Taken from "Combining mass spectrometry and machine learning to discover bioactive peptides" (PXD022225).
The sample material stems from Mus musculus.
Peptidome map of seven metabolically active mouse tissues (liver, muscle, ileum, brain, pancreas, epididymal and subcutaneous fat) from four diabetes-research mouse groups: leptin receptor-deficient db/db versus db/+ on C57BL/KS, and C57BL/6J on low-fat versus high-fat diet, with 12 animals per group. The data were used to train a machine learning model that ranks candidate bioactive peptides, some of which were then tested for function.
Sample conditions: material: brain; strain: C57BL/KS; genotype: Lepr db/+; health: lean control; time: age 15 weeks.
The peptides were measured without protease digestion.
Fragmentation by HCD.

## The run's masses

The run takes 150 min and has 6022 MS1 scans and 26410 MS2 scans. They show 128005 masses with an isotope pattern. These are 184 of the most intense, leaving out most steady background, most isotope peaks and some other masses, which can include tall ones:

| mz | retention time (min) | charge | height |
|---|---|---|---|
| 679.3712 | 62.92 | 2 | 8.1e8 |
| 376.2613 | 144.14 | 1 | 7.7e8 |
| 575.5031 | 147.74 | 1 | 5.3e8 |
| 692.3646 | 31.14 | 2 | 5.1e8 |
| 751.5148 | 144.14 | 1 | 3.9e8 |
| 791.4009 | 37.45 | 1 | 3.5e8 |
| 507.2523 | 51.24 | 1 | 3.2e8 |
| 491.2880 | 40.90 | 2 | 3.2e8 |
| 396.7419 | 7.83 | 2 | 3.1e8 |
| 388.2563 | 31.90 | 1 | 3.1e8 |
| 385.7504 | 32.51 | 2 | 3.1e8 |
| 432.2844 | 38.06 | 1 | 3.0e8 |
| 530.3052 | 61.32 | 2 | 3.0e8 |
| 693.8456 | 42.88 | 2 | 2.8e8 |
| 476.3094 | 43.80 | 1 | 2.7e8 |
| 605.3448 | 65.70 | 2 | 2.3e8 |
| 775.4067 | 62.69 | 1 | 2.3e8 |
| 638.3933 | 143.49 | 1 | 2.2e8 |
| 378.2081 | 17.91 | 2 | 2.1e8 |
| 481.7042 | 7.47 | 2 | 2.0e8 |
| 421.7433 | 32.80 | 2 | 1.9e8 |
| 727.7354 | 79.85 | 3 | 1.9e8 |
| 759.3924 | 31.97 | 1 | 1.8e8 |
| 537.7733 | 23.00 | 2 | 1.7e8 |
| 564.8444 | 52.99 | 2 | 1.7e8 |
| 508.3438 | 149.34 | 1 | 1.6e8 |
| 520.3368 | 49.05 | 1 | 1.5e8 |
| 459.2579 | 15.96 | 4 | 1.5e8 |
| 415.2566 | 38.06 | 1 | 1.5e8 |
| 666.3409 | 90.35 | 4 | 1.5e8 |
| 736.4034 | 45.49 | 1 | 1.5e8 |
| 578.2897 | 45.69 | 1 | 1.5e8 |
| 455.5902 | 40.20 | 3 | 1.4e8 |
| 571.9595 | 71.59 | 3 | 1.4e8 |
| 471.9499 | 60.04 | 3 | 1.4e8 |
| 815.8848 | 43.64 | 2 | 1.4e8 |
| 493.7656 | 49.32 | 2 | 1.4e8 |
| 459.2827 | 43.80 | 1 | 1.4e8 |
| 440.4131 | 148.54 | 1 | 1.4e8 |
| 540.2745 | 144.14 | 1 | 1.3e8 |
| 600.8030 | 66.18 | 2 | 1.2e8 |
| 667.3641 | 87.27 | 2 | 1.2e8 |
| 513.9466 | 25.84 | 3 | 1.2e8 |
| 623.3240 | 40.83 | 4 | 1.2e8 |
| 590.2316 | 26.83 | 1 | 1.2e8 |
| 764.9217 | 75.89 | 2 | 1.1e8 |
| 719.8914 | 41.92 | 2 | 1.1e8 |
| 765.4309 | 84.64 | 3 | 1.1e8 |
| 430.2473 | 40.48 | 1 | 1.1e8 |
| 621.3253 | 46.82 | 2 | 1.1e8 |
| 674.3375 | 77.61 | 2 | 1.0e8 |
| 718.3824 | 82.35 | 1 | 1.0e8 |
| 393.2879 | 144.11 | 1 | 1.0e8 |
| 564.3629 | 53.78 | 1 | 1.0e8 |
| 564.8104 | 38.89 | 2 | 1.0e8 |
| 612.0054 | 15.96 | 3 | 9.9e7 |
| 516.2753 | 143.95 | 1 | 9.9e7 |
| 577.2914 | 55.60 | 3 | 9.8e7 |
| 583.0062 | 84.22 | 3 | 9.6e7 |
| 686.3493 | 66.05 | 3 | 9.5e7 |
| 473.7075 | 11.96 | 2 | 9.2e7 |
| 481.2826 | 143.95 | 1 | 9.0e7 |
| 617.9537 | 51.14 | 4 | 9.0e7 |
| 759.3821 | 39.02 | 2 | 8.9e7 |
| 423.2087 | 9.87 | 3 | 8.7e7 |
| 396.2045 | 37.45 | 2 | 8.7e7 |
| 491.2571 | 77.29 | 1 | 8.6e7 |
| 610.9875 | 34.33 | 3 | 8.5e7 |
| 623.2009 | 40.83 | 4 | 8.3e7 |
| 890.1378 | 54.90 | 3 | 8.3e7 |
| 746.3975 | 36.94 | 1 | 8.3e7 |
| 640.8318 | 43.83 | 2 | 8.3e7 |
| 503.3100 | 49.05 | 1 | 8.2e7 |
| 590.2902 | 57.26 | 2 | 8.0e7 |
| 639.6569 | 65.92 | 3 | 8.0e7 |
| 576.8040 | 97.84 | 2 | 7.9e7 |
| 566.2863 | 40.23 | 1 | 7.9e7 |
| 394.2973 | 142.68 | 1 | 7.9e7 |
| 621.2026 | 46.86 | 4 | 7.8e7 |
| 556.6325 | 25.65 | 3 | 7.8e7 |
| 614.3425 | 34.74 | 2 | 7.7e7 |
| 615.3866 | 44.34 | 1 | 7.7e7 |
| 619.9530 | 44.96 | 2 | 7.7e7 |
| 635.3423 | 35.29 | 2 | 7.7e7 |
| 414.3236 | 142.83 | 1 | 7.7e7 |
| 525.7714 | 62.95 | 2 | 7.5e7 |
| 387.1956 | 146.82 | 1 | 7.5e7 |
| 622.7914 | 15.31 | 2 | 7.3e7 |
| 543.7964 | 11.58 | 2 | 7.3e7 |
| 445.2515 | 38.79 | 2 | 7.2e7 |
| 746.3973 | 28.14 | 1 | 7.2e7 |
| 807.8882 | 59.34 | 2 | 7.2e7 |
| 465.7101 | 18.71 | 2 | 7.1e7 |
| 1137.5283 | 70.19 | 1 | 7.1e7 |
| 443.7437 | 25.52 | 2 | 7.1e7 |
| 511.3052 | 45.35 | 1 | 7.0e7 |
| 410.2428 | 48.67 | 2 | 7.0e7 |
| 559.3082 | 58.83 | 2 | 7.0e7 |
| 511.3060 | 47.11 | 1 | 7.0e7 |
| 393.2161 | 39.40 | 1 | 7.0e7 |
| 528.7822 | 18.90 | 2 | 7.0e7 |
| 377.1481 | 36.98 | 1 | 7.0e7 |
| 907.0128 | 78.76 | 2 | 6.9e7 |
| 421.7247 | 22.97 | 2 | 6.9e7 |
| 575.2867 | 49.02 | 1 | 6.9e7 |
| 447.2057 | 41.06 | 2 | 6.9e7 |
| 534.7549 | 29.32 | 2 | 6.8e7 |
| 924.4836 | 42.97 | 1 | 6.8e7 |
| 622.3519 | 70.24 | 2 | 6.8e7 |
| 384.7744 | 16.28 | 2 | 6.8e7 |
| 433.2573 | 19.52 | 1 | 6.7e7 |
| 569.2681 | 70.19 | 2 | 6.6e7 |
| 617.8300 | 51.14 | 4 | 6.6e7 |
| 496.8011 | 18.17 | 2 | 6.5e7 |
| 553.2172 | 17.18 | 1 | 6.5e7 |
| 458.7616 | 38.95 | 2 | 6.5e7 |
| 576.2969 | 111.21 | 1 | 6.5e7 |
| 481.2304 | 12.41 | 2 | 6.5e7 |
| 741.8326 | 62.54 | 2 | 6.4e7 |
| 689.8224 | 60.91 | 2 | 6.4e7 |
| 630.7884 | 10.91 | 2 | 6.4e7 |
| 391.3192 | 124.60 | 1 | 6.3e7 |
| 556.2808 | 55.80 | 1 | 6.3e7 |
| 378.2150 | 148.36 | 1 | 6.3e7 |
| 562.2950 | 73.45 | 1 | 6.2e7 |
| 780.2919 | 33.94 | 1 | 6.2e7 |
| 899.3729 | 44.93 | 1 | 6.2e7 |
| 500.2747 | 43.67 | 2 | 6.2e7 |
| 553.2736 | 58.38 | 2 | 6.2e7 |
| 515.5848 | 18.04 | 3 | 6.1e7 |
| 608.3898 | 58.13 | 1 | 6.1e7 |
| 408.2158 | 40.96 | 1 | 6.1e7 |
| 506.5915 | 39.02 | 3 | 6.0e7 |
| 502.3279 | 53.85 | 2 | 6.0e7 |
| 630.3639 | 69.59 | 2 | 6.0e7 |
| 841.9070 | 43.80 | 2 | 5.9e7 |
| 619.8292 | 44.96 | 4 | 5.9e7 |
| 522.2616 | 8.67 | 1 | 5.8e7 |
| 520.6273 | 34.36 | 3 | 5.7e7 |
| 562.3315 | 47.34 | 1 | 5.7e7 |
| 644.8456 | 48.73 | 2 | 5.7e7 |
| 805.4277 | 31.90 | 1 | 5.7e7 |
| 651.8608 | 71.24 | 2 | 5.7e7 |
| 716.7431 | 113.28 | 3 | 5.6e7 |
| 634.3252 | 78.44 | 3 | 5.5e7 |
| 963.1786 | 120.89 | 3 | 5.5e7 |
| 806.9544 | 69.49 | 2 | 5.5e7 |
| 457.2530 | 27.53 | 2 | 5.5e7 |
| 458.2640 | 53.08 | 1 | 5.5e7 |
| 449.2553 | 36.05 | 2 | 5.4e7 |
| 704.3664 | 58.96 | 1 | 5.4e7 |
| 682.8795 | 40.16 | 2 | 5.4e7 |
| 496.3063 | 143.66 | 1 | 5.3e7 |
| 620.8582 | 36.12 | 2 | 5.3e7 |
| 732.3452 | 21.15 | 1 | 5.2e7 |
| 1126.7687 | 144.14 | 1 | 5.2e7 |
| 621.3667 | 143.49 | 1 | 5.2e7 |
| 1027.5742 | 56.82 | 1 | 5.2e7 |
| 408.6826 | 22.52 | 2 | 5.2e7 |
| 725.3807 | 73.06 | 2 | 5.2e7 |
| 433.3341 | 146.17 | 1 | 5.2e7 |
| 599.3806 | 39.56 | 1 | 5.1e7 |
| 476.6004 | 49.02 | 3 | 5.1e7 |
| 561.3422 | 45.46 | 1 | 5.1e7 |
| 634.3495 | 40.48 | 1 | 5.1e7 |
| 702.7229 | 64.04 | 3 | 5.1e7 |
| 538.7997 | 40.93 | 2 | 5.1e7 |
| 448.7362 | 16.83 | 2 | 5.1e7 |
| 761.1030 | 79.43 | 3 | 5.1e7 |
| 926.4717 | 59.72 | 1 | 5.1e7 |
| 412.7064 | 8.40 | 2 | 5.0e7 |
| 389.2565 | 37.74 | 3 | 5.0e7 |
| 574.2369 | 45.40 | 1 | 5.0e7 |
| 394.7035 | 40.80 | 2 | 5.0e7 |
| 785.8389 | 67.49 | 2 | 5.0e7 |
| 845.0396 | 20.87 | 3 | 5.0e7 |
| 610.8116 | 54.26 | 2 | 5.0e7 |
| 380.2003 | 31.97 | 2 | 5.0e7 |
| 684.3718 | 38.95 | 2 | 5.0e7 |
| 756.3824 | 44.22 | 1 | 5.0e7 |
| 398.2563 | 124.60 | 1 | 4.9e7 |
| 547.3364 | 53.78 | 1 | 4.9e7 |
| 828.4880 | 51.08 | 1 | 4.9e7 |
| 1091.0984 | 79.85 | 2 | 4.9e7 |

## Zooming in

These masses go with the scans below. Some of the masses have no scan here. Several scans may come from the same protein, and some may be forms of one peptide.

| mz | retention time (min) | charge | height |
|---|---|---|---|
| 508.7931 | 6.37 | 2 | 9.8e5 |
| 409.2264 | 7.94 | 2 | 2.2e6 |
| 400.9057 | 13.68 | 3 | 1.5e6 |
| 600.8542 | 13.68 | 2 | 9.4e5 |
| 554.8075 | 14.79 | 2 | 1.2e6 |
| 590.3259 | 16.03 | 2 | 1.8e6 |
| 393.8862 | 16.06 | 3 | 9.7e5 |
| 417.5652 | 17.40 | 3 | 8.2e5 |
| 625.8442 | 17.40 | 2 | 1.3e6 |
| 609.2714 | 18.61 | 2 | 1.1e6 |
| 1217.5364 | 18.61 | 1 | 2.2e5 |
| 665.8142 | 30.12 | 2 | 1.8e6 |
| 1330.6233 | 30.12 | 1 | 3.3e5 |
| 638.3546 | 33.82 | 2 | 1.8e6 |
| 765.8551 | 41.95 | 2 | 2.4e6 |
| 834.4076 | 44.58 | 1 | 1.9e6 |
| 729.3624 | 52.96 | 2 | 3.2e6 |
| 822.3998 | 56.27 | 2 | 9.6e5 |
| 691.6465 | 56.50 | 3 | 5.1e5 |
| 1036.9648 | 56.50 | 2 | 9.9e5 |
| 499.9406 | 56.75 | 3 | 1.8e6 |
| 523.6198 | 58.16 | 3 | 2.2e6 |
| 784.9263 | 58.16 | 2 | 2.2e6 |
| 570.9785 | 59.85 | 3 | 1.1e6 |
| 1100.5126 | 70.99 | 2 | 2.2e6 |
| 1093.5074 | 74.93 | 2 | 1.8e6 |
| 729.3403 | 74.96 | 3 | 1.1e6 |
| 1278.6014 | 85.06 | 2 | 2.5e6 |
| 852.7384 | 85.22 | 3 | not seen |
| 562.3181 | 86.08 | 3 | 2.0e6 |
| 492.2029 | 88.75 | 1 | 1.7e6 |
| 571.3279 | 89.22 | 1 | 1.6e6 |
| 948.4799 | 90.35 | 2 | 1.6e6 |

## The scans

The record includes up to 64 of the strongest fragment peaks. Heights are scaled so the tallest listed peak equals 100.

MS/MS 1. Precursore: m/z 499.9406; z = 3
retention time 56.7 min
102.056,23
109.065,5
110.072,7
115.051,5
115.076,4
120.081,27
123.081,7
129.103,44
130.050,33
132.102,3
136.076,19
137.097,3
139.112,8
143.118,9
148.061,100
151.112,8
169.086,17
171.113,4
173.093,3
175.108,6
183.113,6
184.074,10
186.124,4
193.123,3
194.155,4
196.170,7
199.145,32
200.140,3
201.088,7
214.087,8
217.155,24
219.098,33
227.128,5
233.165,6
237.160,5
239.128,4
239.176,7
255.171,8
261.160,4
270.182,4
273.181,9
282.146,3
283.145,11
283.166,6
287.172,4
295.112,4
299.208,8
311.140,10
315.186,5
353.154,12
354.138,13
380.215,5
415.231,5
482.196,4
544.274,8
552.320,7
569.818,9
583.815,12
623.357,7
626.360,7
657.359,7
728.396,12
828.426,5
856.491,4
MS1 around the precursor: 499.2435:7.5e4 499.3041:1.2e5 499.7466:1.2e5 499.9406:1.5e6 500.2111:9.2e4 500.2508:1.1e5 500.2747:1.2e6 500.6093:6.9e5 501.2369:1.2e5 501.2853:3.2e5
Ranked matches: {"TGKQELAKYFLAE": "very high"}
Fragment assignments:
m/z 102.056: E immonium
m/z 120.081: F immonium
m/z 130.050: y1-18
m/z 136.076: Y immonium
m/z 148.061: y1
m/z 201.088: y2-18
m/z 219.098: y2
m/z 287.172: b3
m/z 415.231: b4
m/z 544.274: b5
m/z 552.320: int(KYFL)
m/z 583.815: b10^2+
m/z 657.359: b6
m/z 728.396: b7
m/z 856.491: b8

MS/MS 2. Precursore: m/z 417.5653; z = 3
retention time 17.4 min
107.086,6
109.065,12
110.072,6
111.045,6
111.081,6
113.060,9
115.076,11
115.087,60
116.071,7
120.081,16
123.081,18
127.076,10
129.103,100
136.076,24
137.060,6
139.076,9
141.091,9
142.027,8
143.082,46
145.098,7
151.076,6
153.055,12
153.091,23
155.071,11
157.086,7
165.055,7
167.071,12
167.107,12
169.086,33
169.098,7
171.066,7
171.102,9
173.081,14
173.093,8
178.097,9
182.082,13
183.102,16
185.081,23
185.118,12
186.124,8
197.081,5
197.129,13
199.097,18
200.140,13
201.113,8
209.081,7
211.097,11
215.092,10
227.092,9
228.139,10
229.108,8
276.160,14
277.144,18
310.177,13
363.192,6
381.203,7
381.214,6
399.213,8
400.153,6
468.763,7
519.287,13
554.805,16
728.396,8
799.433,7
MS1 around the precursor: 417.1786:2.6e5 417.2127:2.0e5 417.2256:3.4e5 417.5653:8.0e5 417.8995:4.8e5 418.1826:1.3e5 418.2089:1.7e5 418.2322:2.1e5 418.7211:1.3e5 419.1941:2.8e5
Ranked matches: {"AAATGKQELAKY": "very high"}
Fragment assignments:
m/z 115.087: a2
m/z 136.076: Y immonium
m/z 143.082: b2
m/z 182.082: y1
m/z 186.124: a3
m/z 310.177: y2
m/z 381.214: y3
m/z 468.763: y8^2+
m/z 519.287: y9^2+
m/z 554.805: y10^2+

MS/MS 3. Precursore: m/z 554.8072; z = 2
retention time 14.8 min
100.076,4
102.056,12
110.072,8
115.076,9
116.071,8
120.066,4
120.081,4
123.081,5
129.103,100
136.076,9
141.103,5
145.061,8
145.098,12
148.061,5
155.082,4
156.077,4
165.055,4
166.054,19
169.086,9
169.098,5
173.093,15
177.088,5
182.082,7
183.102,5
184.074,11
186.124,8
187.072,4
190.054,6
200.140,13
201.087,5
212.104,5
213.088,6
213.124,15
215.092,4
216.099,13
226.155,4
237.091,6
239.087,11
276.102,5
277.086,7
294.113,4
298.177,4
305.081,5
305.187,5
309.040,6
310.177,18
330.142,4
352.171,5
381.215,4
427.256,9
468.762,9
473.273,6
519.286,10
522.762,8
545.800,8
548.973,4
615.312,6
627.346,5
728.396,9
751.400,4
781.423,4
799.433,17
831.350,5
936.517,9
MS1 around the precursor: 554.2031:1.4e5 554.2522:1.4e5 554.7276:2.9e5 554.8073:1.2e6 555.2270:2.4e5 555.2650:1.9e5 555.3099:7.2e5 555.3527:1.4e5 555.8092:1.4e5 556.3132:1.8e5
Relative to scan 2, this peptide measures about 142.07 Da lighter. Shared peaks include that scan's y1, y2, y3, y8^2+ and y9^2+.
Ranked matches: {"ATGKQELAKY": "very high"}
Fragment assignments:
m/z 102.056: E immonium
m/z 136.076: Y immonium
m/z 145.098: a2
m/z 155.082: b2-18
m/z 173.093: b2
m/z 182.082: y1
m/z 212.104: b3-18
m/z 310.177: y2
m/z 381.215: y3
m/z 468.762: y8^2+
m/z 519.286: y9^2+
m/z 545.800: p-18^2+
m/z 615.312: b6
m/z 728.396: b7
m/z 751.400: y6
m/z 781.423: b8-18
m/z 799.433: b8
m/z 936.517: y8

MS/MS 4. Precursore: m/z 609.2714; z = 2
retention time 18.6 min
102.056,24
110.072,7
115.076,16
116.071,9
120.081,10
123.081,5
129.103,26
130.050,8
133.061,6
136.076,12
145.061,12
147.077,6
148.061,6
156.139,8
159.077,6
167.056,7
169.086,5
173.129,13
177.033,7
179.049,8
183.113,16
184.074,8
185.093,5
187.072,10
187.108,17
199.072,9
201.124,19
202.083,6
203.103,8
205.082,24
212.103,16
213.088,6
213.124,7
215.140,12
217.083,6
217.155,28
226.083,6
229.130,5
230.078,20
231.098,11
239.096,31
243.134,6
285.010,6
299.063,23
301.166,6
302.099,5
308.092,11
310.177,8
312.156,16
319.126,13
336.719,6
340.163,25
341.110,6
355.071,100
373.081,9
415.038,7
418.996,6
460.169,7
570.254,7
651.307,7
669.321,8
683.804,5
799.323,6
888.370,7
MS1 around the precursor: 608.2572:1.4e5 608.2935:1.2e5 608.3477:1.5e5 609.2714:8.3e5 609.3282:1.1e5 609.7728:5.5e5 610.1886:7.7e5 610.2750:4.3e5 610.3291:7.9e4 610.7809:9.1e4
Ranked matches: {"LSEPNQTENDA": "very high"}
Fragment assignments:
m/z 102.056: E immonium
m/z 173.129: a2
m/z 183.113: b2-18
m/z 187.072: y2-18
m/z 201.124: b2
m/z 205.082: y2
m/z 302.099: y3-17
m/z 312.156: b3-18
m/z 319.126: y3
m/z 651.307: b6-18
m/z 669.321: b6
m/z 888.370: y8

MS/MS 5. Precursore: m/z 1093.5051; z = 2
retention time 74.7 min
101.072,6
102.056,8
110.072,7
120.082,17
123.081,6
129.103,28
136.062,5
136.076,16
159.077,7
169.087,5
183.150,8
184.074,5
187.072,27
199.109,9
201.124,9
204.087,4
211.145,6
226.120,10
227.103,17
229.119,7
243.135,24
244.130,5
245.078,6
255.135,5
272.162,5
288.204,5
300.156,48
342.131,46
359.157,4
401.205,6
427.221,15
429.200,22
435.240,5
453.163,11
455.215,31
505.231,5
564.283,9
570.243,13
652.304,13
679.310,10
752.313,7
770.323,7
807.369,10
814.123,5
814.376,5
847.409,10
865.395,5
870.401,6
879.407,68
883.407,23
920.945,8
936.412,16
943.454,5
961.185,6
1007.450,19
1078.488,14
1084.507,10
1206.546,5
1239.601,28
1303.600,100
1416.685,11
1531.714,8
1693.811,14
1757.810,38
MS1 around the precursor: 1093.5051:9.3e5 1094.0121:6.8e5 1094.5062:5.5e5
Ranked matches: {"DALEPEDLPQAAEQDEM(ox)RL": "very high"}
Fragment assignments:
m/z 101.072: Q immonium
m/z 102.056: E immonium
m/z 159.077: a2
m/z 183.150: int(LP-28)
m/z 187.072: b2
m/z 199.109: int(EP-28)
m/z 201.124: int(DL-28)
m/z 211.145: int(LP)
m/z 226.120: int(PQ)
m/z 227.103: int(EP)
m/z 229.119: int(DL)
m/z 243.135: int(LE)
m/z 245.078: int(ED)
m/z 272.162: a3
m/z 288.204: y2
m/z 300.156: b3
m/z 342.131: int(PED)
m/z 401.205: a4
m/z 429.200: b4
m/z 435.240: y3
m/z 455.215: int(PEDL)
m/z 564.283: y4
m/z 652.304: y11^2+
m/z 679.310: y5
m/z 752.313: b7-18
m/z 770.323: b7
m/z 807.369: y6
m/z 847.409: y15-64^2+
m/z 865.395: b8-18
m/z 870.401: y15-18^2+
m/z 879.407: y15^2+
m/z 883.407: b8
m/z 936.412: y7
m/z 943.454: y8-64
m/z 1007.450: y8
m/z 1078.488: y9
m/z 1084.507: p-18^2+
m/z 1206.546: y10
m/z 1239.601: y11-64
m/z 1303.600: y11
m/z 1416.685: y12
m/z 1531.714: y13
m/z 1693.811: y15-64
m/z 1757.810: y15

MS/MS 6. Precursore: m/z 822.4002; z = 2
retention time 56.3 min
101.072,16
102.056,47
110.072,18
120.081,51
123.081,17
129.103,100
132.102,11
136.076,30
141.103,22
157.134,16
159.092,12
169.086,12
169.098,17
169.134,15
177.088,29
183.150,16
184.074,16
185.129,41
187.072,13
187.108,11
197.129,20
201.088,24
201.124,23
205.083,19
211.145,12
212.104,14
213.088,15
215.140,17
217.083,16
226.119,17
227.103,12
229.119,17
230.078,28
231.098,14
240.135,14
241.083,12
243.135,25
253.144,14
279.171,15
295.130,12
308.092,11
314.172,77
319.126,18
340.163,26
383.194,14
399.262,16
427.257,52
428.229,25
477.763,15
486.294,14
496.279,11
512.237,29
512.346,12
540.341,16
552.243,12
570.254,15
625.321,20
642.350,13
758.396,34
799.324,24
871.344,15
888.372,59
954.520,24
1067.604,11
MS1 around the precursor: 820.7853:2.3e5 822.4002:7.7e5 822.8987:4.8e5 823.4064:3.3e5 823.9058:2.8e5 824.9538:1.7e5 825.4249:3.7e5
Compared with scan 4, the neutral mass is about 426.26 Da heavier. Recurring here: scan 4's y2, y3 and y8.
Ranked matches: {"LAELLSEPNQTENDA": "very high"}
Fragment assignments:
m/z 101.072: Q immonium
m/z 102.056: E immonium
m/z 157.134: a2
m/z 185.129: b2
m/z 187.072: y2-18
m/z 205.083: y2
m/z 314.172: b3
m/z 319.126: y3
m/z 340.163: int(PNQ)
m/z 399.262: a4
m/z 427.257: b4
m/z 512.346: a5
m/z 540.341: b5
m/z 570.254: int(PNQTE)
m/z 871.344: y8-17
m/z 888.372: y8

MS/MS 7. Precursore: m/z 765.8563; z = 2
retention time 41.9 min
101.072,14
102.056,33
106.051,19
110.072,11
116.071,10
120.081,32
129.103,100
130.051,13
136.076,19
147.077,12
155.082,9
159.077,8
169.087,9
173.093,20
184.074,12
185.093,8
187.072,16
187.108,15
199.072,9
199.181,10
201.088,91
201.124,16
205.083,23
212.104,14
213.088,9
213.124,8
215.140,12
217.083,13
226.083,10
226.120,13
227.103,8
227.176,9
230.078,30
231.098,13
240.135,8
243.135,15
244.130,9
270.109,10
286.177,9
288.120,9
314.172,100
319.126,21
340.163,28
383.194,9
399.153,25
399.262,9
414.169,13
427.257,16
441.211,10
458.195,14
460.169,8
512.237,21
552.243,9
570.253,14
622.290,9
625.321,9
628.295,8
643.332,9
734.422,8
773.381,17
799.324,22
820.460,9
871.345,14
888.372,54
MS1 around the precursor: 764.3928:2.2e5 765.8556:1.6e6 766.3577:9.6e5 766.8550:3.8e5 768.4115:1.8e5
Compared with scan 6, this peptide measures about 113.09 Da lighter. Recurring here: scan 6's y2, y3 and y8. Moved by the same mass: scan 6's b3 to 201.088 (b2 here), b4 to 314.172 (b3 here), b5 to 427.257 (b4 here).
Ranked matches: {"AELLSEPNQTENDA": "high"}
Fragment assignments:
m/z 101.072: Q immonium
m/z 102.056: E immonium
m/z 173.093: a2
m/z 187.072: y2-18
m/z 201.088: b2
m/z 205.083: y2
m/z 286.177: a3
m/z 314.172: b3
m/z 319.126: y3
m/z 340.163: int(PNQ)
m/z 399.262: a4
m/z 427.257: b4
m/z 441.211: int(PNQT)
m/z 460.169: int(TEND)
m/z 570.253: int(PNQTE)
m/z 625.321: b6-18
m/z 643.332: b6
m/z 871.345: y8-17
m/z 888.372: y8

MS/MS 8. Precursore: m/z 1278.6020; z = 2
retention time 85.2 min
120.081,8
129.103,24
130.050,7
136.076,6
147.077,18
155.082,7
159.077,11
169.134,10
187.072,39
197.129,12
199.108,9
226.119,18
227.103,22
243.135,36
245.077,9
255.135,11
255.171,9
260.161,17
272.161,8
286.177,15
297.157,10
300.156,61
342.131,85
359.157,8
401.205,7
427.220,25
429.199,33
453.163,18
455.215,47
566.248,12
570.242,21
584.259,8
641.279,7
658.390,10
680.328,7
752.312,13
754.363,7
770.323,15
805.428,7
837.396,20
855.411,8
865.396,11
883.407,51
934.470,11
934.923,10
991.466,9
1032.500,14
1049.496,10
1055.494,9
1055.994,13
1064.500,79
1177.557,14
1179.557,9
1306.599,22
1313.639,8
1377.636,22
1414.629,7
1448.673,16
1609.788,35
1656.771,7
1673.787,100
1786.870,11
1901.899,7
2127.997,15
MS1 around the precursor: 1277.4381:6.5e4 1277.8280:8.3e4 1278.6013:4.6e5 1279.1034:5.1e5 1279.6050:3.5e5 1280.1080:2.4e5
Against scan 5, this peptide measures about 370.19 Da heavier. Recurring here: that scan's b2, b3, b4, b7 and b8. Shifted by that mass: scan 5's y2 to 658.390 (y5 here), y3 to 805.428 (y6 here), y4 to 934.470 (y7 here), y5 to 1049.496 (y8 here), y6 to 1177.557 (y9 here).
Ranked matches: {"DALEPEDLPQAAEQDEM(ox)RLELQ": "very high"}
Fragment assignments:
m/z 130.050: y1-17
m/z 147.077: y1
m/z 159.077: a2
m/z 187.072: b2
m/z 199.108: int(EP-28)
m/z 226.119: int(PQ)
m/z 227.103: int(EP)
m/z 243.135: y2-17
m/z 245.077: int(ED)
m/z 260.161: y2
m/z 272.161: a3
m/z 297.157: int(PQA)
m/z 300.156: b3
m/z 342.131: int(PED)
m/z 401.205: a4
m/z 429.199: b4
m/z 455.215: int(PEDL)
m/z 658.390: y5
m/z 680.328: int(PEDLPQ)
m/z 752.312: b7-18
m/z 770.323: b7
m/z 805.428: y6
m/z 837.396: y14^2+
m/z 855.411: a8
m/z 865.396: b8-18
m/z 883.407: b8
m/z 934.470: y7
m/z 1032.500: y18-64^2+
m/z 1049.496: y8
m/z 1055.494: y18-18^2+
m/z 1055.994: y18-17^2+
m/z 1064.500: y18^2+
m/z 1177.557: y9
m/z 1179.557: b11
m/z 1306.599: y10
m/z 1313.639: y11-64
m/z 1377.636: y11
m/z 1448.673: y12
m/z 1609.788: y14-64
m/z 1656.771: y14-17
m/z 1673.787: y14
m/z 1786.870: y15
m/z 1901.899: y16
m/z 2127.997: y18

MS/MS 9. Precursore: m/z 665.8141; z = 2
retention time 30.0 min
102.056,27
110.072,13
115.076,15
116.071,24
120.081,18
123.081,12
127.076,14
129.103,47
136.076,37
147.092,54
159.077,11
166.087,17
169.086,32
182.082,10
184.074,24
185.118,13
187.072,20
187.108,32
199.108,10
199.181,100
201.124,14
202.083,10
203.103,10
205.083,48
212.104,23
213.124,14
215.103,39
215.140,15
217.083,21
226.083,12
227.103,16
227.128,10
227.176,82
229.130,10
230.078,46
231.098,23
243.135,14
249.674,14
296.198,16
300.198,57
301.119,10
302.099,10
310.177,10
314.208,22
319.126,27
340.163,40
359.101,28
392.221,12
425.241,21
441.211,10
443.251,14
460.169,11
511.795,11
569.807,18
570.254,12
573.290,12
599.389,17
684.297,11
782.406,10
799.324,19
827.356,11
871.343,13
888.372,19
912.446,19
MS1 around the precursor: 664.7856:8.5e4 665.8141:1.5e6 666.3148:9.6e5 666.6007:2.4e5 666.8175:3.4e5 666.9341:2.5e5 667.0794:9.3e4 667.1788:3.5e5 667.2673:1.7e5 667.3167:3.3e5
Compared with scan 4, this peptide measures about 113.09 Da heavier. Recurring here: scan 4's y2, y3 and y8. Moved by the same mass: that scan's b2 to 314.208 (b3 here), b6 to 782.406 (b7 here).
Ranked matches: {"LLSEPNQTENDA": "very high"}
Fragment assignments:
m/z 102.056: E immonium
m/z 187.072: y2-18
m/z 199.181: a2
m/z 205.083: y2
m/z 227.176: b2
m/z 296.198: b3-18
m/z 301.119: y3-18
m/z 302.099: y3-17
m/z 314.208: b3
m/z 319.126: y3
m/z 340.163: int(PNQ)
m/z 425.241: b4-18
m/z 441.211: int(PNQT)
m/z 443.251: b4
m/z 460.169: int(TEND)
m/z 570.254: int(PNQTE)
m/z 684.297: int(PNQTEN)
m/z 782.406: b7
m/z 871.343: y8-17
m/z 888.372: y8

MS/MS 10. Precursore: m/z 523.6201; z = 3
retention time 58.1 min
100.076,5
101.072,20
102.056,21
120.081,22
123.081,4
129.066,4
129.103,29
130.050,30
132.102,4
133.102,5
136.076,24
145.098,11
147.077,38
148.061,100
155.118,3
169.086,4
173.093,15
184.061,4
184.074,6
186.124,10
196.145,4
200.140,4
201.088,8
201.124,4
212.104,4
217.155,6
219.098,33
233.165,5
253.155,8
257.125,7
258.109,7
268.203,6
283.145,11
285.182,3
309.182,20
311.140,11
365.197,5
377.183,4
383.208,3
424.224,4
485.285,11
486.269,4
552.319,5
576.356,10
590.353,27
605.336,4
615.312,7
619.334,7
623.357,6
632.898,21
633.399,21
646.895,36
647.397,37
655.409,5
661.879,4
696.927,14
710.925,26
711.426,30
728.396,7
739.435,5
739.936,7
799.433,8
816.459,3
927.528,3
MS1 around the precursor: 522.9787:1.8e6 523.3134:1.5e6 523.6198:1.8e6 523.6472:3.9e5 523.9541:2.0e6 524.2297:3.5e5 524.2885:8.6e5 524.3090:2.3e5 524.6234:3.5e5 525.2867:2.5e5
Relative to scan 1, this peptide measures about 71.04 Da heavier. Shared peaks include scan 1's y1 and y2. Shifted by that mass: scan 1's b4 to 486.269 (b5 here), b5 to 615.312 (b6 here), b6 to 728.396 (b7 here), b7 to 799.433 (b8 here), b8 to 927.528 (b9 here).
Ranked matches: {"ATGKQELAKYFLAE": "very high"}
Fragment assignments:
m/z 101.072: Q immonium
m/z 102.056: E immonium
m/z 120.081: F immonium
m/z 130.050: y1-18
m/z 136.076: Y immonium
m/z 145.098: a2
m/z 148.061: y1
m/z 173.093: b2
m/z 201.088: y2-18
m/z 212.104: b3-18
m/z 219.098: y2
m/z 424.224: int(YFL)
m/z 486.269: b5
m/z 552.319: int(KYFL)
m/z 615.312: b6
m/z 619.334: b11^2+
m/z 728.396: b7
m/z 799.433: b8
m/z 927.528: b9

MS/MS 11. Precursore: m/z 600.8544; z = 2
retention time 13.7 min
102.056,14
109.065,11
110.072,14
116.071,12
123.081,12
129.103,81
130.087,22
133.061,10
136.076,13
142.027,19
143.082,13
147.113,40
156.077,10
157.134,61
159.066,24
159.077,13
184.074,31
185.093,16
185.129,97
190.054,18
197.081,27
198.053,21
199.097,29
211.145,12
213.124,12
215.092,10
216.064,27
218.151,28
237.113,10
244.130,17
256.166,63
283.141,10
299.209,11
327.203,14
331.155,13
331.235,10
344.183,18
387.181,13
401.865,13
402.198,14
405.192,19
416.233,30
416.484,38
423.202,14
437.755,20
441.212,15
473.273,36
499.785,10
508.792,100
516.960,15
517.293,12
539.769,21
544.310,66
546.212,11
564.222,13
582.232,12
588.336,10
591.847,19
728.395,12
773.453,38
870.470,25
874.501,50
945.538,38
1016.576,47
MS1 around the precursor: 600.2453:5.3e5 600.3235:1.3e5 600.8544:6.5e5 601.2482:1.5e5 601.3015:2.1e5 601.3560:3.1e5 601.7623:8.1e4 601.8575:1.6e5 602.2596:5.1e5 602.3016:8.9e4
Ranked matches: {"LAAATGKQELAK": "very high"}
Fragment assignments:
m/z 102.056: E immonium
m/z 129.103: y1-18
m/z 130.087: y1-17
m/z 143.082: int(AA)
m/z 147.113: y1
m/z 157.134: a2
m/z 159.077: int(TG)
m/z 185.129: b2
m/z 218.151: y2
m/z 244.130: int(AAT)
m/z 256.166: b3
m/z 299.209: a4
m/z 327.203: b4
m/z 331.235: y3
m/z 437.755: y8^2+
m/z 473.273: y9^2+
m/z 499.785: y10-18^2+
m/z 508.792: y10^2+
m/z 544.310: y11^2+
m/z 588.336: y5
m/z 591.847: p-18^2+
m/z 773.453: y7
m/z 870.470: b9
m/z 874.501: y8
m/z 945.538: y9
m/z 1016.576: y10

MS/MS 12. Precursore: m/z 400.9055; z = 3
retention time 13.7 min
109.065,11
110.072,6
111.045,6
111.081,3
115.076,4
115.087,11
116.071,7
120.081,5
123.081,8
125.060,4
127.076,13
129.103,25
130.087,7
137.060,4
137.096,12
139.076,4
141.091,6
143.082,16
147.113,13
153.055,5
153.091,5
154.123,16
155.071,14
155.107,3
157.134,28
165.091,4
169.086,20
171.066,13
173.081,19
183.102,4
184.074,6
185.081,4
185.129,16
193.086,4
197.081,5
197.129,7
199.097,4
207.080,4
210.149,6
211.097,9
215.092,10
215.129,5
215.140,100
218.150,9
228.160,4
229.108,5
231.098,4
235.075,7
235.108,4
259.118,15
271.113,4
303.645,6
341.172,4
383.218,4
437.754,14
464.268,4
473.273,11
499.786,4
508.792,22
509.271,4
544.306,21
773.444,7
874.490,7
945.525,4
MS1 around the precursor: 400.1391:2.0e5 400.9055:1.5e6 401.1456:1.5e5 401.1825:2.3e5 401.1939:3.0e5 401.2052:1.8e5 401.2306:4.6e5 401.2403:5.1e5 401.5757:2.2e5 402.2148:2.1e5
Same neutral mass as scan 11, at another charge and at about the same time. Recurring here: that scan's b2, y1, y2, y8^2+, y9^2+, y10^2+ and y11^2+.
Ranked matches: {"LAAATGKQELAK": "very high"}
Fragment assignments:
m/z 129.103: y1-18
m/z 130.087: y1-17
m/z 147.113: y1
m/z 157.134: a2
m/z 185.129: b2
m/z 218.150: y2
m/z 437.754: y8^2+
m/z 464.268: y9-18^2+
m/z 473.273: y9^2+
m/z 499.786: y10-18^2+
m/z 508.792: y10^2+
m/z 544.306: y11^2+

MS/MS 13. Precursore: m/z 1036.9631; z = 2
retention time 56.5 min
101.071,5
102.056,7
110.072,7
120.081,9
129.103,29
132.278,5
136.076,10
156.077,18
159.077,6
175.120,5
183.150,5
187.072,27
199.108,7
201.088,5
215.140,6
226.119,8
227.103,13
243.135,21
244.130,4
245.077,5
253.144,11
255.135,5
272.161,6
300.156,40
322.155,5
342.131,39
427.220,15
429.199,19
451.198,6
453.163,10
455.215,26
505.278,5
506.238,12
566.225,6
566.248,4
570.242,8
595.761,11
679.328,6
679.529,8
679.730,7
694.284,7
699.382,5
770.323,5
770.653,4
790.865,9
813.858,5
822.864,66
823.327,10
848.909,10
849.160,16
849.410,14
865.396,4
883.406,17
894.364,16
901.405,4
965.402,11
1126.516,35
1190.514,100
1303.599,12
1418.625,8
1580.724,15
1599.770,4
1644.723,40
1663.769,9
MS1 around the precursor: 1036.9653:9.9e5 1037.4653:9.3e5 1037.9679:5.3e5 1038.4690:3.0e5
Against scan 5, the neutral mass is about 113.08 Da lighter. Shared peaks include scan 5's b2, b3, b4, b7 and b8. Shifted by that mass: scan 5's y2 to 175.120 (y1 here), y3 to 322.155 (y2 here), y4 to 451.198 (y3 here), y5 to 566.225 (y4 here), y6 to 694.284 (y5 here).
Ranked matches: {"DALEPEDLPQAAEQDEM(ox)R": "very high"}
Fragment assignments:
m/z 101.071: Q immonium
m/z 102.056: E immonium
m/z 159.077: a2
m/z 175.120: y1
m/z 187.072: b2
m/z 199.108: int(EP-28)
m/z 201.088: int(AE)
m/z 215.140: int(LE-28)
m/z 226.119: int(PQ)
m/z 227.103: int(EP)
m/z 243.135: int(LE)
m/z 245.077: int(ED)
m/z 272.161: a3
m/z 300.156: b3
m/z 322.155: y2
m/z 342.131: int(PED)
m/z 429.199: b4
m/z 451.198: y3
m/z 455.215: int(PEDL)
m/z 566.225: y4
m/z 595.761: y10^2+
m/z 694.284: y5
m/z 770.323: b7
m/z 790.865: y14-64^2+
m/z 813.858: y14-18^2+
m/z 822.864: y14^2+
m/z 823.327: y6
m/z 865.396: b8-18
m/z 883.406: b8
m/z 894.364: y7
m/z 901.405: y8-64
m/z 965.402: y8
m/z 1126.516: y10-64
m/z 1190.514: y10
m/z 1303.599: y11
m/z 1418.625: y12
m/z 1580.724: y14-64
m/z 1644.723: y14

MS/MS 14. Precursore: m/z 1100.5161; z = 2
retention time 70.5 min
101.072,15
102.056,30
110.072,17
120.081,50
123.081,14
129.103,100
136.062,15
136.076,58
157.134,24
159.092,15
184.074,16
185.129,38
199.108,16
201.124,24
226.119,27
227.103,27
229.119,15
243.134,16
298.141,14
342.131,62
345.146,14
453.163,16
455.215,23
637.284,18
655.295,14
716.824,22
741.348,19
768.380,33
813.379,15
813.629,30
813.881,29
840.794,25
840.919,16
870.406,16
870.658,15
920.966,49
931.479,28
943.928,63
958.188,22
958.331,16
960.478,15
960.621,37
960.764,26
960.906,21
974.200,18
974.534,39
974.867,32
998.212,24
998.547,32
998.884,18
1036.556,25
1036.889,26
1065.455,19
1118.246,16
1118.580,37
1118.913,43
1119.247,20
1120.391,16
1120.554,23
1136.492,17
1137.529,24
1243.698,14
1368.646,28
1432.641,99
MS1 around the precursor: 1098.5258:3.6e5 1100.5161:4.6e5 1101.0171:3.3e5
Ranked matches: {"ALEPEDLPQAAEQDEM(ox)RLE": "high"}
Fragment assignments:
m/z 101.072: Q immonium
m/z 102.056: E immonium
m/z 157.134: a2
m/z 185.129: b2
m/z 243.134: y2-18
m/z 342.131: int(PED)
m/z 455.215: int(PEDL)
m/z 637.284: b6-18
m/z 655.295: b6
m/z 716.824: y12^2+
m/z 768.380: b7
m/z 943.928: y16^2+
m/z 1065.455: y8
m/z 1136.492: y9
m/z 1368.646: y12-64
m/z 1432.641: y12

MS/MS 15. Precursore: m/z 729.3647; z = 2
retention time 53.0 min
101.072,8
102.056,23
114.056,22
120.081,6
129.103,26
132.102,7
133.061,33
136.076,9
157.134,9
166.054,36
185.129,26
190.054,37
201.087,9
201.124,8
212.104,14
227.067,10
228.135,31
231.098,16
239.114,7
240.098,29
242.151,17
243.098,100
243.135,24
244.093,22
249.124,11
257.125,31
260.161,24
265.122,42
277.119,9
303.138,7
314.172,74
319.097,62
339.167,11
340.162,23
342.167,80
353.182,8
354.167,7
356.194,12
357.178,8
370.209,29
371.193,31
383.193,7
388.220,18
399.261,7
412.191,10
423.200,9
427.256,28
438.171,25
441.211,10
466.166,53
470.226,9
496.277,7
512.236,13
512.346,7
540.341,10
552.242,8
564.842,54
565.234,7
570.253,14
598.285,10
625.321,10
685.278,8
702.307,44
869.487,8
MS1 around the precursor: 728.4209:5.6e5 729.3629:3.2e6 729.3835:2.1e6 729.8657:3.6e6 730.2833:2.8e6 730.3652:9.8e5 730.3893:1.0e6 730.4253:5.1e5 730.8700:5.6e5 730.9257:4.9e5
Against scan 6, this peptide measures about 186.07 Da lighter. The peaks in common include scan 6's b2, b3, b4 and b5. Moved by the same mass: that scan's y8 to 702.307 (y6 here).
Ranked matches: {"LAELLSEPNQTEN": "very high"}
Fragment assignments:
m/z 101.072: Q immonium
m/z 102.056: E immonium
m/z 133.061: y1
m/z 157.134: a2
m/z 185.129: b2
m/z 244.093: y2-18
m/z 314.172: b3
m/z 399.261: a4
m/z 427.256: b4
m/z 512.346: a5
m/z 540.341: b5
m/z 685.278: y6-17
m/z 702.307: y6

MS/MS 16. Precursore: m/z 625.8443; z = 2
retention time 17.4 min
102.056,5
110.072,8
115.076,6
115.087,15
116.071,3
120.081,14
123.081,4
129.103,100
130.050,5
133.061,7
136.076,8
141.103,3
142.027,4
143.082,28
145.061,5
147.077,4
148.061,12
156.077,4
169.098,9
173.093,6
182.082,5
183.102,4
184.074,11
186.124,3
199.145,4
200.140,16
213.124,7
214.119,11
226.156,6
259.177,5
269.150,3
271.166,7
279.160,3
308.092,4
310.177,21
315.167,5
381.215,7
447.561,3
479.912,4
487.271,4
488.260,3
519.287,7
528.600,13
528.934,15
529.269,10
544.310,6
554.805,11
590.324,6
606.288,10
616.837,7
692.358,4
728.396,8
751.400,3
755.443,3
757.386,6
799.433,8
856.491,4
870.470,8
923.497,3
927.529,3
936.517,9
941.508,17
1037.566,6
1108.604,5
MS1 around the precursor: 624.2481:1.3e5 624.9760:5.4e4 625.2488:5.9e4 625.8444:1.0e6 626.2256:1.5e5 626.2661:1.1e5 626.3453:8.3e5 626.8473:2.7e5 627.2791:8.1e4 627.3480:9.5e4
The same neutral mass as scan 2, in a different charge state and at about the same time. Shared peaks include that scan's b2, y1, y2, y3, y9^2+ and y10^2+.
Ranked matches: {"AAATGKQELAKY": "very high"}
Fragment assignments:
m/z 102.056: E immonium
m/z 115.087: a2
m/z 136.076: Y immonium
m/z 143.082: b2
m/z 182.082: y1
m/z 186.124: a3
m/z 214.119: b3
m/z 310.177: y2
m/z 315.167: b4
m/z 381.215: y3
m/z 519.287: y9^2+
m/z 554.805: y10^2+
m/z 590.324: y11^2+
m/z 616.837: p-18^2+
m/z 751.400: y6
m/z 757.386: b8
m/z 870.470: b9
m/z 923.497: b10-18
m/z 936.517: y8
m/z 941.508: b10
m/z 1037.566: y9
m/z 1108.604: y10

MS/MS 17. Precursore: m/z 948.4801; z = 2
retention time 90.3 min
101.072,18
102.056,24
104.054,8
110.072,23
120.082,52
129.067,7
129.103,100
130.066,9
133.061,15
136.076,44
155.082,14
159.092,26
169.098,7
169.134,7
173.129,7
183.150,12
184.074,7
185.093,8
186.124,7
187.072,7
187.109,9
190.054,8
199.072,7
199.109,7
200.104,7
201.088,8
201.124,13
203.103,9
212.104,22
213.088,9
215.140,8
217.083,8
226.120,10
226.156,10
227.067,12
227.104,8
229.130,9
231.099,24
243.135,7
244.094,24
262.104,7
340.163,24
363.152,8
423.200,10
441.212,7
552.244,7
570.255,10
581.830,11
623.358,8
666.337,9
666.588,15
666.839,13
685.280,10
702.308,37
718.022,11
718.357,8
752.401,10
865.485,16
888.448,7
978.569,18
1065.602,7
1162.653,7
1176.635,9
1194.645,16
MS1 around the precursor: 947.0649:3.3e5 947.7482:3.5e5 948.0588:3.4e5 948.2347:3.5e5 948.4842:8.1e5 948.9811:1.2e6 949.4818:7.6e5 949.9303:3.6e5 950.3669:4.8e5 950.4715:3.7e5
Relative to scan 15, this peptide measures about 438.23 Da heavier. Shared peaks include that scan's y1 and y6. Moved by the same mass: that scan's b2 to 623.358 (b5 here), b3 to 752.401 (b6 here), b4 to 865.485 (b7 here), b5 to 978.569 (b8 here).
Ranked matches: {"KYFLAELLSEPNQTEN": "very high"}
Fragment assignments:
m/z 101.072: Q immonium
m/z 102.056: E immonium
m/z 120.082: F immonium
m/z 133.061: y1
m/z 136.076: Y immonium
m/z 244.094: y2-18
m/z 262.104: y2
m/z 340.163: int(PNQ)
m/z 363.152: y3
m/z 441.212: int(PNQT)
m/z 570.255: int(PNQTE)
m/z 623.358: b5
m/z 685.280: y6-17
m/z 702.308: y6
m/z 752.401: b6
m/z 865.485: b7
m/z 978.569: b8
m/z 1065.602: b9
m/z 1176.635: b10-18
m/z 1194.645: b10

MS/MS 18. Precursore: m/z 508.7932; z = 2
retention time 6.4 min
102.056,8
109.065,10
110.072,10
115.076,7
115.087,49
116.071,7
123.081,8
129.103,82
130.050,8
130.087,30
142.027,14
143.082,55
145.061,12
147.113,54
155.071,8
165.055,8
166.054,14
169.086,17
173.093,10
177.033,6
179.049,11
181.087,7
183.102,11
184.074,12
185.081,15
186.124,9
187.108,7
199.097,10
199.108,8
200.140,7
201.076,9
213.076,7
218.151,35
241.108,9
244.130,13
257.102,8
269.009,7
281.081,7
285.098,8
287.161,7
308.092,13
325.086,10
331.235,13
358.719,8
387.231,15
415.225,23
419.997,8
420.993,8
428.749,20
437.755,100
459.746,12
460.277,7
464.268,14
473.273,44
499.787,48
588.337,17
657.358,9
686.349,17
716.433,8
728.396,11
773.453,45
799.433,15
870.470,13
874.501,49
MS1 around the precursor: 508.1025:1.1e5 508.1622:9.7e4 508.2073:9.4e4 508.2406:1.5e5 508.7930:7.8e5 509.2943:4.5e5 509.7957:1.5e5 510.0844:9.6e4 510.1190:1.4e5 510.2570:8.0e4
Against scan 11, this peptide measures about 184.12 Da lighter. The peaks in common include scan 11's y1, y2, y3, y5, y7, y8, y8^2+ and y9^2+. Moved by the same mass: that scan's b4 to 143.082 (b2 here), b9 to 686.349 (b7 here).
Ranked matches: {"AATGKQELAK": "very high"}
Fragment assignments:
m/z 102.056: E immonium
m/z 115.087: a2
m/z 129.103: y1-18
m/z 130.087: y1-17
m/z 143.082: b2
m/z 147.113: y1
m/z 173.093: int(AT)
m/z 186.124: int(GK)
m/z 200.140: y2-18
m/z 218.151: y2
m/z 244.130: b3
m/z 331.235: y3
m/z 358.719: y6^2+
m/z 387.231: y7^2+
m/z 428.749: y8-18^2+
m/z 437.755: y8^2+
m/z 460.277: y4
m/z 464.268: y9-18^2+
m/z 473.273: y9^2+
m/z 499.787: p-18^2+
m/z 588.337: y5
m/z 686.349: b7
m/z 716.433: y6
m/z 773.453: y7
m/z 799.433: b8
m/z 870.470: b9
m/z 874.501: y8

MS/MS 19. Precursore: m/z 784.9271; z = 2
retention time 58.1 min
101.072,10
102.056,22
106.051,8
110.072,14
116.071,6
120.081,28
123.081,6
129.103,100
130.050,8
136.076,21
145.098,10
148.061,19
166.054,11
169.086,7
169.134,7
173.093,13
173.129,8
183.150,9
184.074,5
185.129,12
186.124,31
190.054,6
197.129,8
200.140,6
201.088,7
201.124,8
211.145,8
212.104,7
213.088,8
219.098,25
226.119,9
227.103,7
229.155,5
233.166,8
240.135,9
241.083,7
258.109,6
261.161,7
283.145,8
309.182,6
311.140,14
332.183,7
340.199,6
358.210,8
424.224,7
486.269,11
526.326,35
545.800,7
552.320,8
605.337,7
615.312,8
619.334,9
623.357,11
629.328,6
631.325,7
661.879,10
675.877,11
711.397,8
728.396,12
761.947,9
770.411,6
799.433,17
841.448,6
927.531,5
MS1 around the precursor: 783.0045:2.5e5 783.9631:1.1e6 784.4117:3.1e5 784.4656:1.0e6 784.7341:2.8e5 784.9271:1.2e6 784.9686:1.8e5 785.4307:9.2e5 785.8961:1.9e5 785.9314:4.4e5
The same neutral mass as scan 10, in a different charge state and at about the same time. The peaks in common include scan 10's b5, b6, b7, b8, b9, b11^2+, y1 and y2.
Ranked matches: {"ATGKQELAKYFLAE": "very high"}
Fragment assignments:
m/z 101.072: Q immonium
m/z 102.056: E immonium
m/z 120.081: F immonium
m/z 130.050: y1-18
m/z 136.076: Y immonium
m/z 145.098: a2
m/z 148.061: y1
m/z 173.093: b2
m/z 201.088: y2-18
m/z 212.104: b3-18
m/z 219.098: y2
m/z 332.183: y3
m/z 340.199: b4-18
m/z 358.210: b4
m/z 424.224: int(YFL)
m/z 486.269: b5
m/z 545.800: b10^2+
m/z 552.320: int(KYFL)
m/z 615.312: b6
m/z 619.334: b11^2+
m/z 675.877: b12^2+
m/z 711.397: b13^2+
m/z 728.396: b7
m/z 770.411: y6
m/z 799.433: b8
m/z 841.448: y7
m/z 927.531: b9

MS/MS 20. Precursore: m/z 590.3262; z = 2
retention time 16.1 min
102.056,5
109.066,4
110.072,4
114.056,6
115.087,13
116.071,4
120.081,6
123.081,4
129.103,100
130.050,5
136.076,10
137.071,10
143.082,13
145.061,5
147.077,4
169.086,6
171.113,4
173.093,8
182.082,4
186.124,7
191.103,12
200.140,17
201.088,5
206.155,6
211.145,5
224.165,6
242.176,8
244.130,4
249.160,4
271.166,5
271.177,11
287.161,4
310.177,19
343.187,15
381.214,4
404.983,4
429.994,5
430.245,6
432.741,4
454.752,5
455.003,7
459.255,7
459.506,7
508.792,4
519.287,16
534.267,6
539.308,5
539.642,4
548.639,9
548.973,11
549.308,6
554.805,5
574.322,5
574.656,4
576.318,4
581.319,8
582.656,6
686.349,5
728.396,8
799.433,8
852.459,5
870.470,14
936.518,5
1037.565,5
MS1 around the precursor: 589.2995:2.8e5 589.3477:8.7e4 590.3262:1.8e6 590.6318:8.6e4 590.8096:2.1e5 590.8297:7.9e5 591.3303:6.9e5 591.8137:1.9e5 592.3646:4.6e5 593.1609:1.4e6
Relative to scan 16, the neutral mass is about 71.04 Da lighter. The peaks in common include that scan's b2, y1, y2, y3, y8, y9, y9^2+ and y10^2+. Moved by the same mass: scan 16's b4 to 244.130 (b3 here), b8 to 686.349 (b7 here), b9 to 799.433 (b8 here), b10 to 870.470 (b9 here).
Ranked matches: {"AATGKQELAKY": "very high"}
Fragment assignments:
m/z 102.056: E immonium
m/z 115.087: a2
m/z 136.076: Y immonium
m/z 143.082: b2
m/z 182.082: y1
m/z 244.130: b3
m/z 310.177: y2
m/z 381.214: y3
m/z 519.287: y9^2+
m/z 554.805: y10^2+
m/z 581.319: p-18^2+
m/z 686.349: b7
m/z 799.433: b8
m/z 852.459: b9-18
m/z 870.470: b9
m/z 936.518: y8
m/z 1037.565: y9

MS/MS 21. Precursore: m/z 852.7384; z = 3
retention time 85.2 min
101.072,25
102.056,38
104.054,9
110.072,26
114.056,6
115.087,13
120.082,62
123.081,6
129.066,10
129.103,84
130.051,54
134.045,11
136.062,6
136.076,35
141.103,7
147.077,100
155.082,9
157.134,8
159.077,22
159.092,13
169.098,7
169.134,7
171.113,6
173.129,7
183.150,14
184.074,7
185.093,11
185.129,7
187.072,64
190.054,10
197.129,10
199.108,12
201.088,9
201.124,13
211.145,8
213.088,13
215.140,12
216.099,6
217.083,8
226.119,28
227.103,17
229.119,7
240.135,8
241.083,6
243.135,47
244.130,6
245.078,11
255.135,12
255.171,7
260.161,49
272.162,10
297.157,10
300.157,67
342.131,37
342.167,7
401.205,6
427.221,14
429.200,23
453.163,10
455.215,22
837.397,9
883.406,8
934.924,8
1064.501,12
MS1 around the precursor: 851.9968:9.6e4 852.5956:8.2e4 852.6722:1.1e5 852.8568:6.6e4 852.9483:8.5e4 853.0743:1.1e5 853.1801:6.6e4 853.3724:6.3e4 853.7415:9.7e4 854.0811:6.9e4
Same neutral mass as scan 8, in a different charge state and at about the same time. Recurring here: that scan's b2, b3, b4, b8, y1, y2, y14^2+ and y18^2+.
Ranked matches: {"DALEPEDLPQAAEQDEM(ox)RLELQ": "high"}
Fragment assignments:
m/z 101.072: Q immonium
m/z 102.056: E immonium
m/z 104.054: M immonium
m/z 129.066: y1-18
m/z 130.051: y1-17
m/z 147.077: y1
m/z 159.077: a2
m/z 187.072: b2
m/z 243.135: y2-17
m/z 260.161: y2
m/z 272.162: a3
m/z 297.157: int(PQA)
m/z 300.157: b3
m/z 342.131: int(PED)
m/z 401.205: a4
m/z 429.200: b4
m/z 455.215: int(PEDL)
m/z 837.397: y14^2+
m/z 883.406: b8
m/z 1064.501: y18^2+

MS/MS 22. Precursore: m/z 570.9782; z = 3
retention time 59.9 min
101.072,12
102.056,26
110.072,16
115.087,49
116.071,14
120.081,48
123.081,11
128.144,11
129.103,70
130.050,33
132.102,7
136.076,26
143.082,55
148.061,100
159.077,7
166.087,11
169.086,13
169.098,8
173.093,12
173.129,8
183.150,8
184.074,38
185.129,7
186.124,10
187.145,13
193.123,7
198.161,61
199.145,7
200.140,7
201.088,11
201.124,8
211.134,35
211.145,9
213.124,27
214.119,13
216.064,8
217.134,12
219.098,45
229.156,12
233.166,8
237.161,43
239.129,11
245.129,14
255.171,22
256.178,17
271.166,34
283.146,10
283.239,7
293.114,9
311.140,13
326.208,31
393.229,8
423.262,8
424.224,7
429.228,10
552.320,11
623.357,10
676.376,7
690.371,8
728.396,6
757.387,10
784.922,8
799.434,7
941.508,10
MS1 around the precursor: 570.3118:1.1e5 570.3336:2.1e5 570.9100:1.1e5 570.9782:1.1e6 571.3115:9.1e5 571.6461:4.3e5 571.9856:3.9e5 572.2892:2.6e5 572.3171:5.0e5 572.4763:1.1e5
Against scan 19, this peptide measures about 142.07 Da heavier. Recurring here: scan 19's y1 and y2. Shifted by that mass, divided by the ion's charge: scan 19's b6 to 757.387 (b8 here), b8 to 941.508 (b10 here), b11^2+ to 690.371 (b13^2+ here).
Ranked matches: {"AAATGKQELAKYFLAE": "high"}
Fragment assignments:
m/z 101.072: Q immonium
m/z 102.056: E immonium
m/z 115.087: a2
m/z 120.081: F immonium
m/z 130.050: y1-18
m/z 136.076: Y immonium
m/z 143.082: b2
m/z 148.061: y1
m/z 186.124: a3
m/z 201.088: y2-18
m/z 214.119: b3
m/z 219.098: y2
m/z 424.224: int(YFL)
m/z 552.320: int(KYFL)
m/z 690.371: b13^2+
m/z 757.387: b8
m/z 784.922: y14^2+
m/z 941.508: b10

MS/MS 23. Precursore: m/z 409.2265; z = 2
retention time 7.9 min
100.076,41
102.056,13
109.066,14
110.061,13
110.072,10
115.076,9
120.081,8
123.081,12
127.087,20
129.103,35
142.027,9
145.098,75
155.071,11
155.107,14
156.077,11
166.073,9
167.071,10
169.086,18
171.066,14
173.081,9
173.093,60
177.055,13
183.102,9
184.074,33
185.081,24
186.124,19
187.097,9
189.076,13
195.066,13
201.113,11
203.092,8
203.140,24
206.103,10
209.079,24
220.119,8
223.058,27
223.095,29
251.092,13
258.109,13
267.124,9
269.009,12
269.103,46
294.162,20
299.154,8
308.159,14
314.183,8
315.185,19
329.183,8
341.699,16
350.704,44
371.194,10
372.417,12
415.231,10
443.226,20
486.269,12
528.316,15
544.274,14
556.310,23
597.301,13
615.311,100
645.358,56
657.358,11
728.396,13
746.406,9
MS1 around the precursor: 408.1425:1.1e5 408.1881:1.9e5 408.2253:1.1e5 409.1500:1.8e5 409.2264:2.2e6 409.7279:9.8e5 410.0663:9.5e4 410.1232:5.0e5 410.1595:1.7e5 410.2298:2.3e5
Compared with scan 3, the neutral mass is about 291.16 Da lighter. The peaks in common include that scan's b2, b6 and b7. Shifted by that mass: scan 3's y8 to 645.358 (y6 here).
Ranked matches: {"ATGKQELA": "very high"}
Fragment assignments:
m/z 102.056: E immonium
m/z 145.098: a2
m/z 173.093: b2
m/z 203.140: y2
m/z 299.154: b6-18^2+
m/z 308.159: b6^2+
m/z 314.183: int(GKQ)
m/z 371.194: int(QEL)
m/z 415.231: int(TGKQ)
m/z 443.226: int(GKQE)
m/z 486.269: b5
m/z 597.301: b6-18
m/z 615.311: b6
m/z 645.358: y6
m/z 728.396: b7
m/z 746.406: y7

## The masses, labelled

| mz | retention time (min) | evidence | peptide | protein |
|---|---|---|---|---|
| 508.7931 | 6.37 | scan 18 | AATGKQELAK | Sst |
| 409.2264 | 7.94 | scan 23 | ATGKQELA | Sst |
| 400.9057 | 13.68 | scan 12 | LAAATGKQELAK | Sst |
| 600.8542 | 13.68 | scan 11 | LAAATGKQELAK | Sst |
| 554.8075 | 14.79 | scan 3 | ATGKQELAKY | Sst |
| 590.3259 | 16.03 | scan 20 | AATGKQELAKY | Sst |
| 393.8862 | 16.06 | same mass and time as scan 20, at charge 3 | AATGKQELAKY | Sst |
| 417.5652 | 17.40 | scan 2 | AAATGKQELAKY | Sst |
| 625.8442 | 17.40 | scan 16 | AAATGKQELAKY | Sst |
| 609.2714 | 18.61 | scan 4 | LSEPNQTENDA | Sst |
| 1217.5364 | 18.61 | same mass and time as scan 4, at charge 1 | LSEPNQTENDA | Sst |
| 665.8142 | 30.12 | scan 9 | LLSEPNQTENDA | Sst |
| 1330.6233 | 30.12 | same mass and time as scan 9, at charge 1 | LLSEPNQTENDA | Sst |
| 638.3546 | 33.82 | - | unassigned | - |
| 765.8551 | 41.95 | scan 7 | AELLSEPNQTENDA | Sst |
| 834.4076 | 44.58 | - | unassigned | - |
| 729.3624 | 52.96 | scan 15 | LAELLSEPNQTEN | Sst |
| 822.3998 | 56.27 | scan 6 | LAELLSEPNQTENDA | Sst |
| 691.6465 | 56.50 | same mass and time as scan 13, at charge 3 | DALEPEDLPQAAEQDEM(ox)R | Sst |
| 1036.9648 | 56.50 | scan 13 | DALEPEDLPQAAEQDEM(ox)R | Sst |
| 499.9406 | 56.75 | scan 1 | TGKQELAKYFLAE | Sst |
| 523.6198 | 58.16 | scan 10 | ATGKQELAKYFLAE | Sst |
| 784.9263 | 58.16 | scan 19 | ATGKQELAKYFLAE | Sst |
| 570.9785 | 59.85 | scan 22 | AAATGKQELAKYFLAE | Sst |
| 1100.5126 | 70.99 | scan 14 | ALEPEDLPQAAEQDEM(ox)RLE | Sst |
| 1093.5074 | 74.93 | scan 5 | DALEPEDLPQAAEQDEM(ox)RL | Sst |
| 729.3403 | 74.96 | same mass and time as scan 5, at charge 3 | DALEPEDLPQAAEQDEM(ox)RL | Sst |
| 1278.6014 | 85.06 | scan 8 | DALEPEDLPQAAEQDEM(ox)RLELQ | Sst |
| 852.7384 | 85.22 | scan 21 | DALEPEDLPQAAEQDEM(ox)RLELQ | Sst |
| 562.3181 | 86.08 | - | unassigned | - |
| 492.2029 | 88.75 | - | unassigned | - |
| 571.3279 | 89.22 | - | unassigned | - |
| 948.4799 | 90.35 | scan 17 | KYFLAELLSEPNQTEN | Sst |

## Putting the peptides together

- Scans 1, 2, 3, 4, 5, 6, 7, 8, 9, 10, 11, 12, 13, 14, 15, 16, 17, 18, 19, 20, 21, 22 and 23: 19 peptides of Somatostatin (Sst, P60041). These scans cover residues 39-87 of its 116 residues.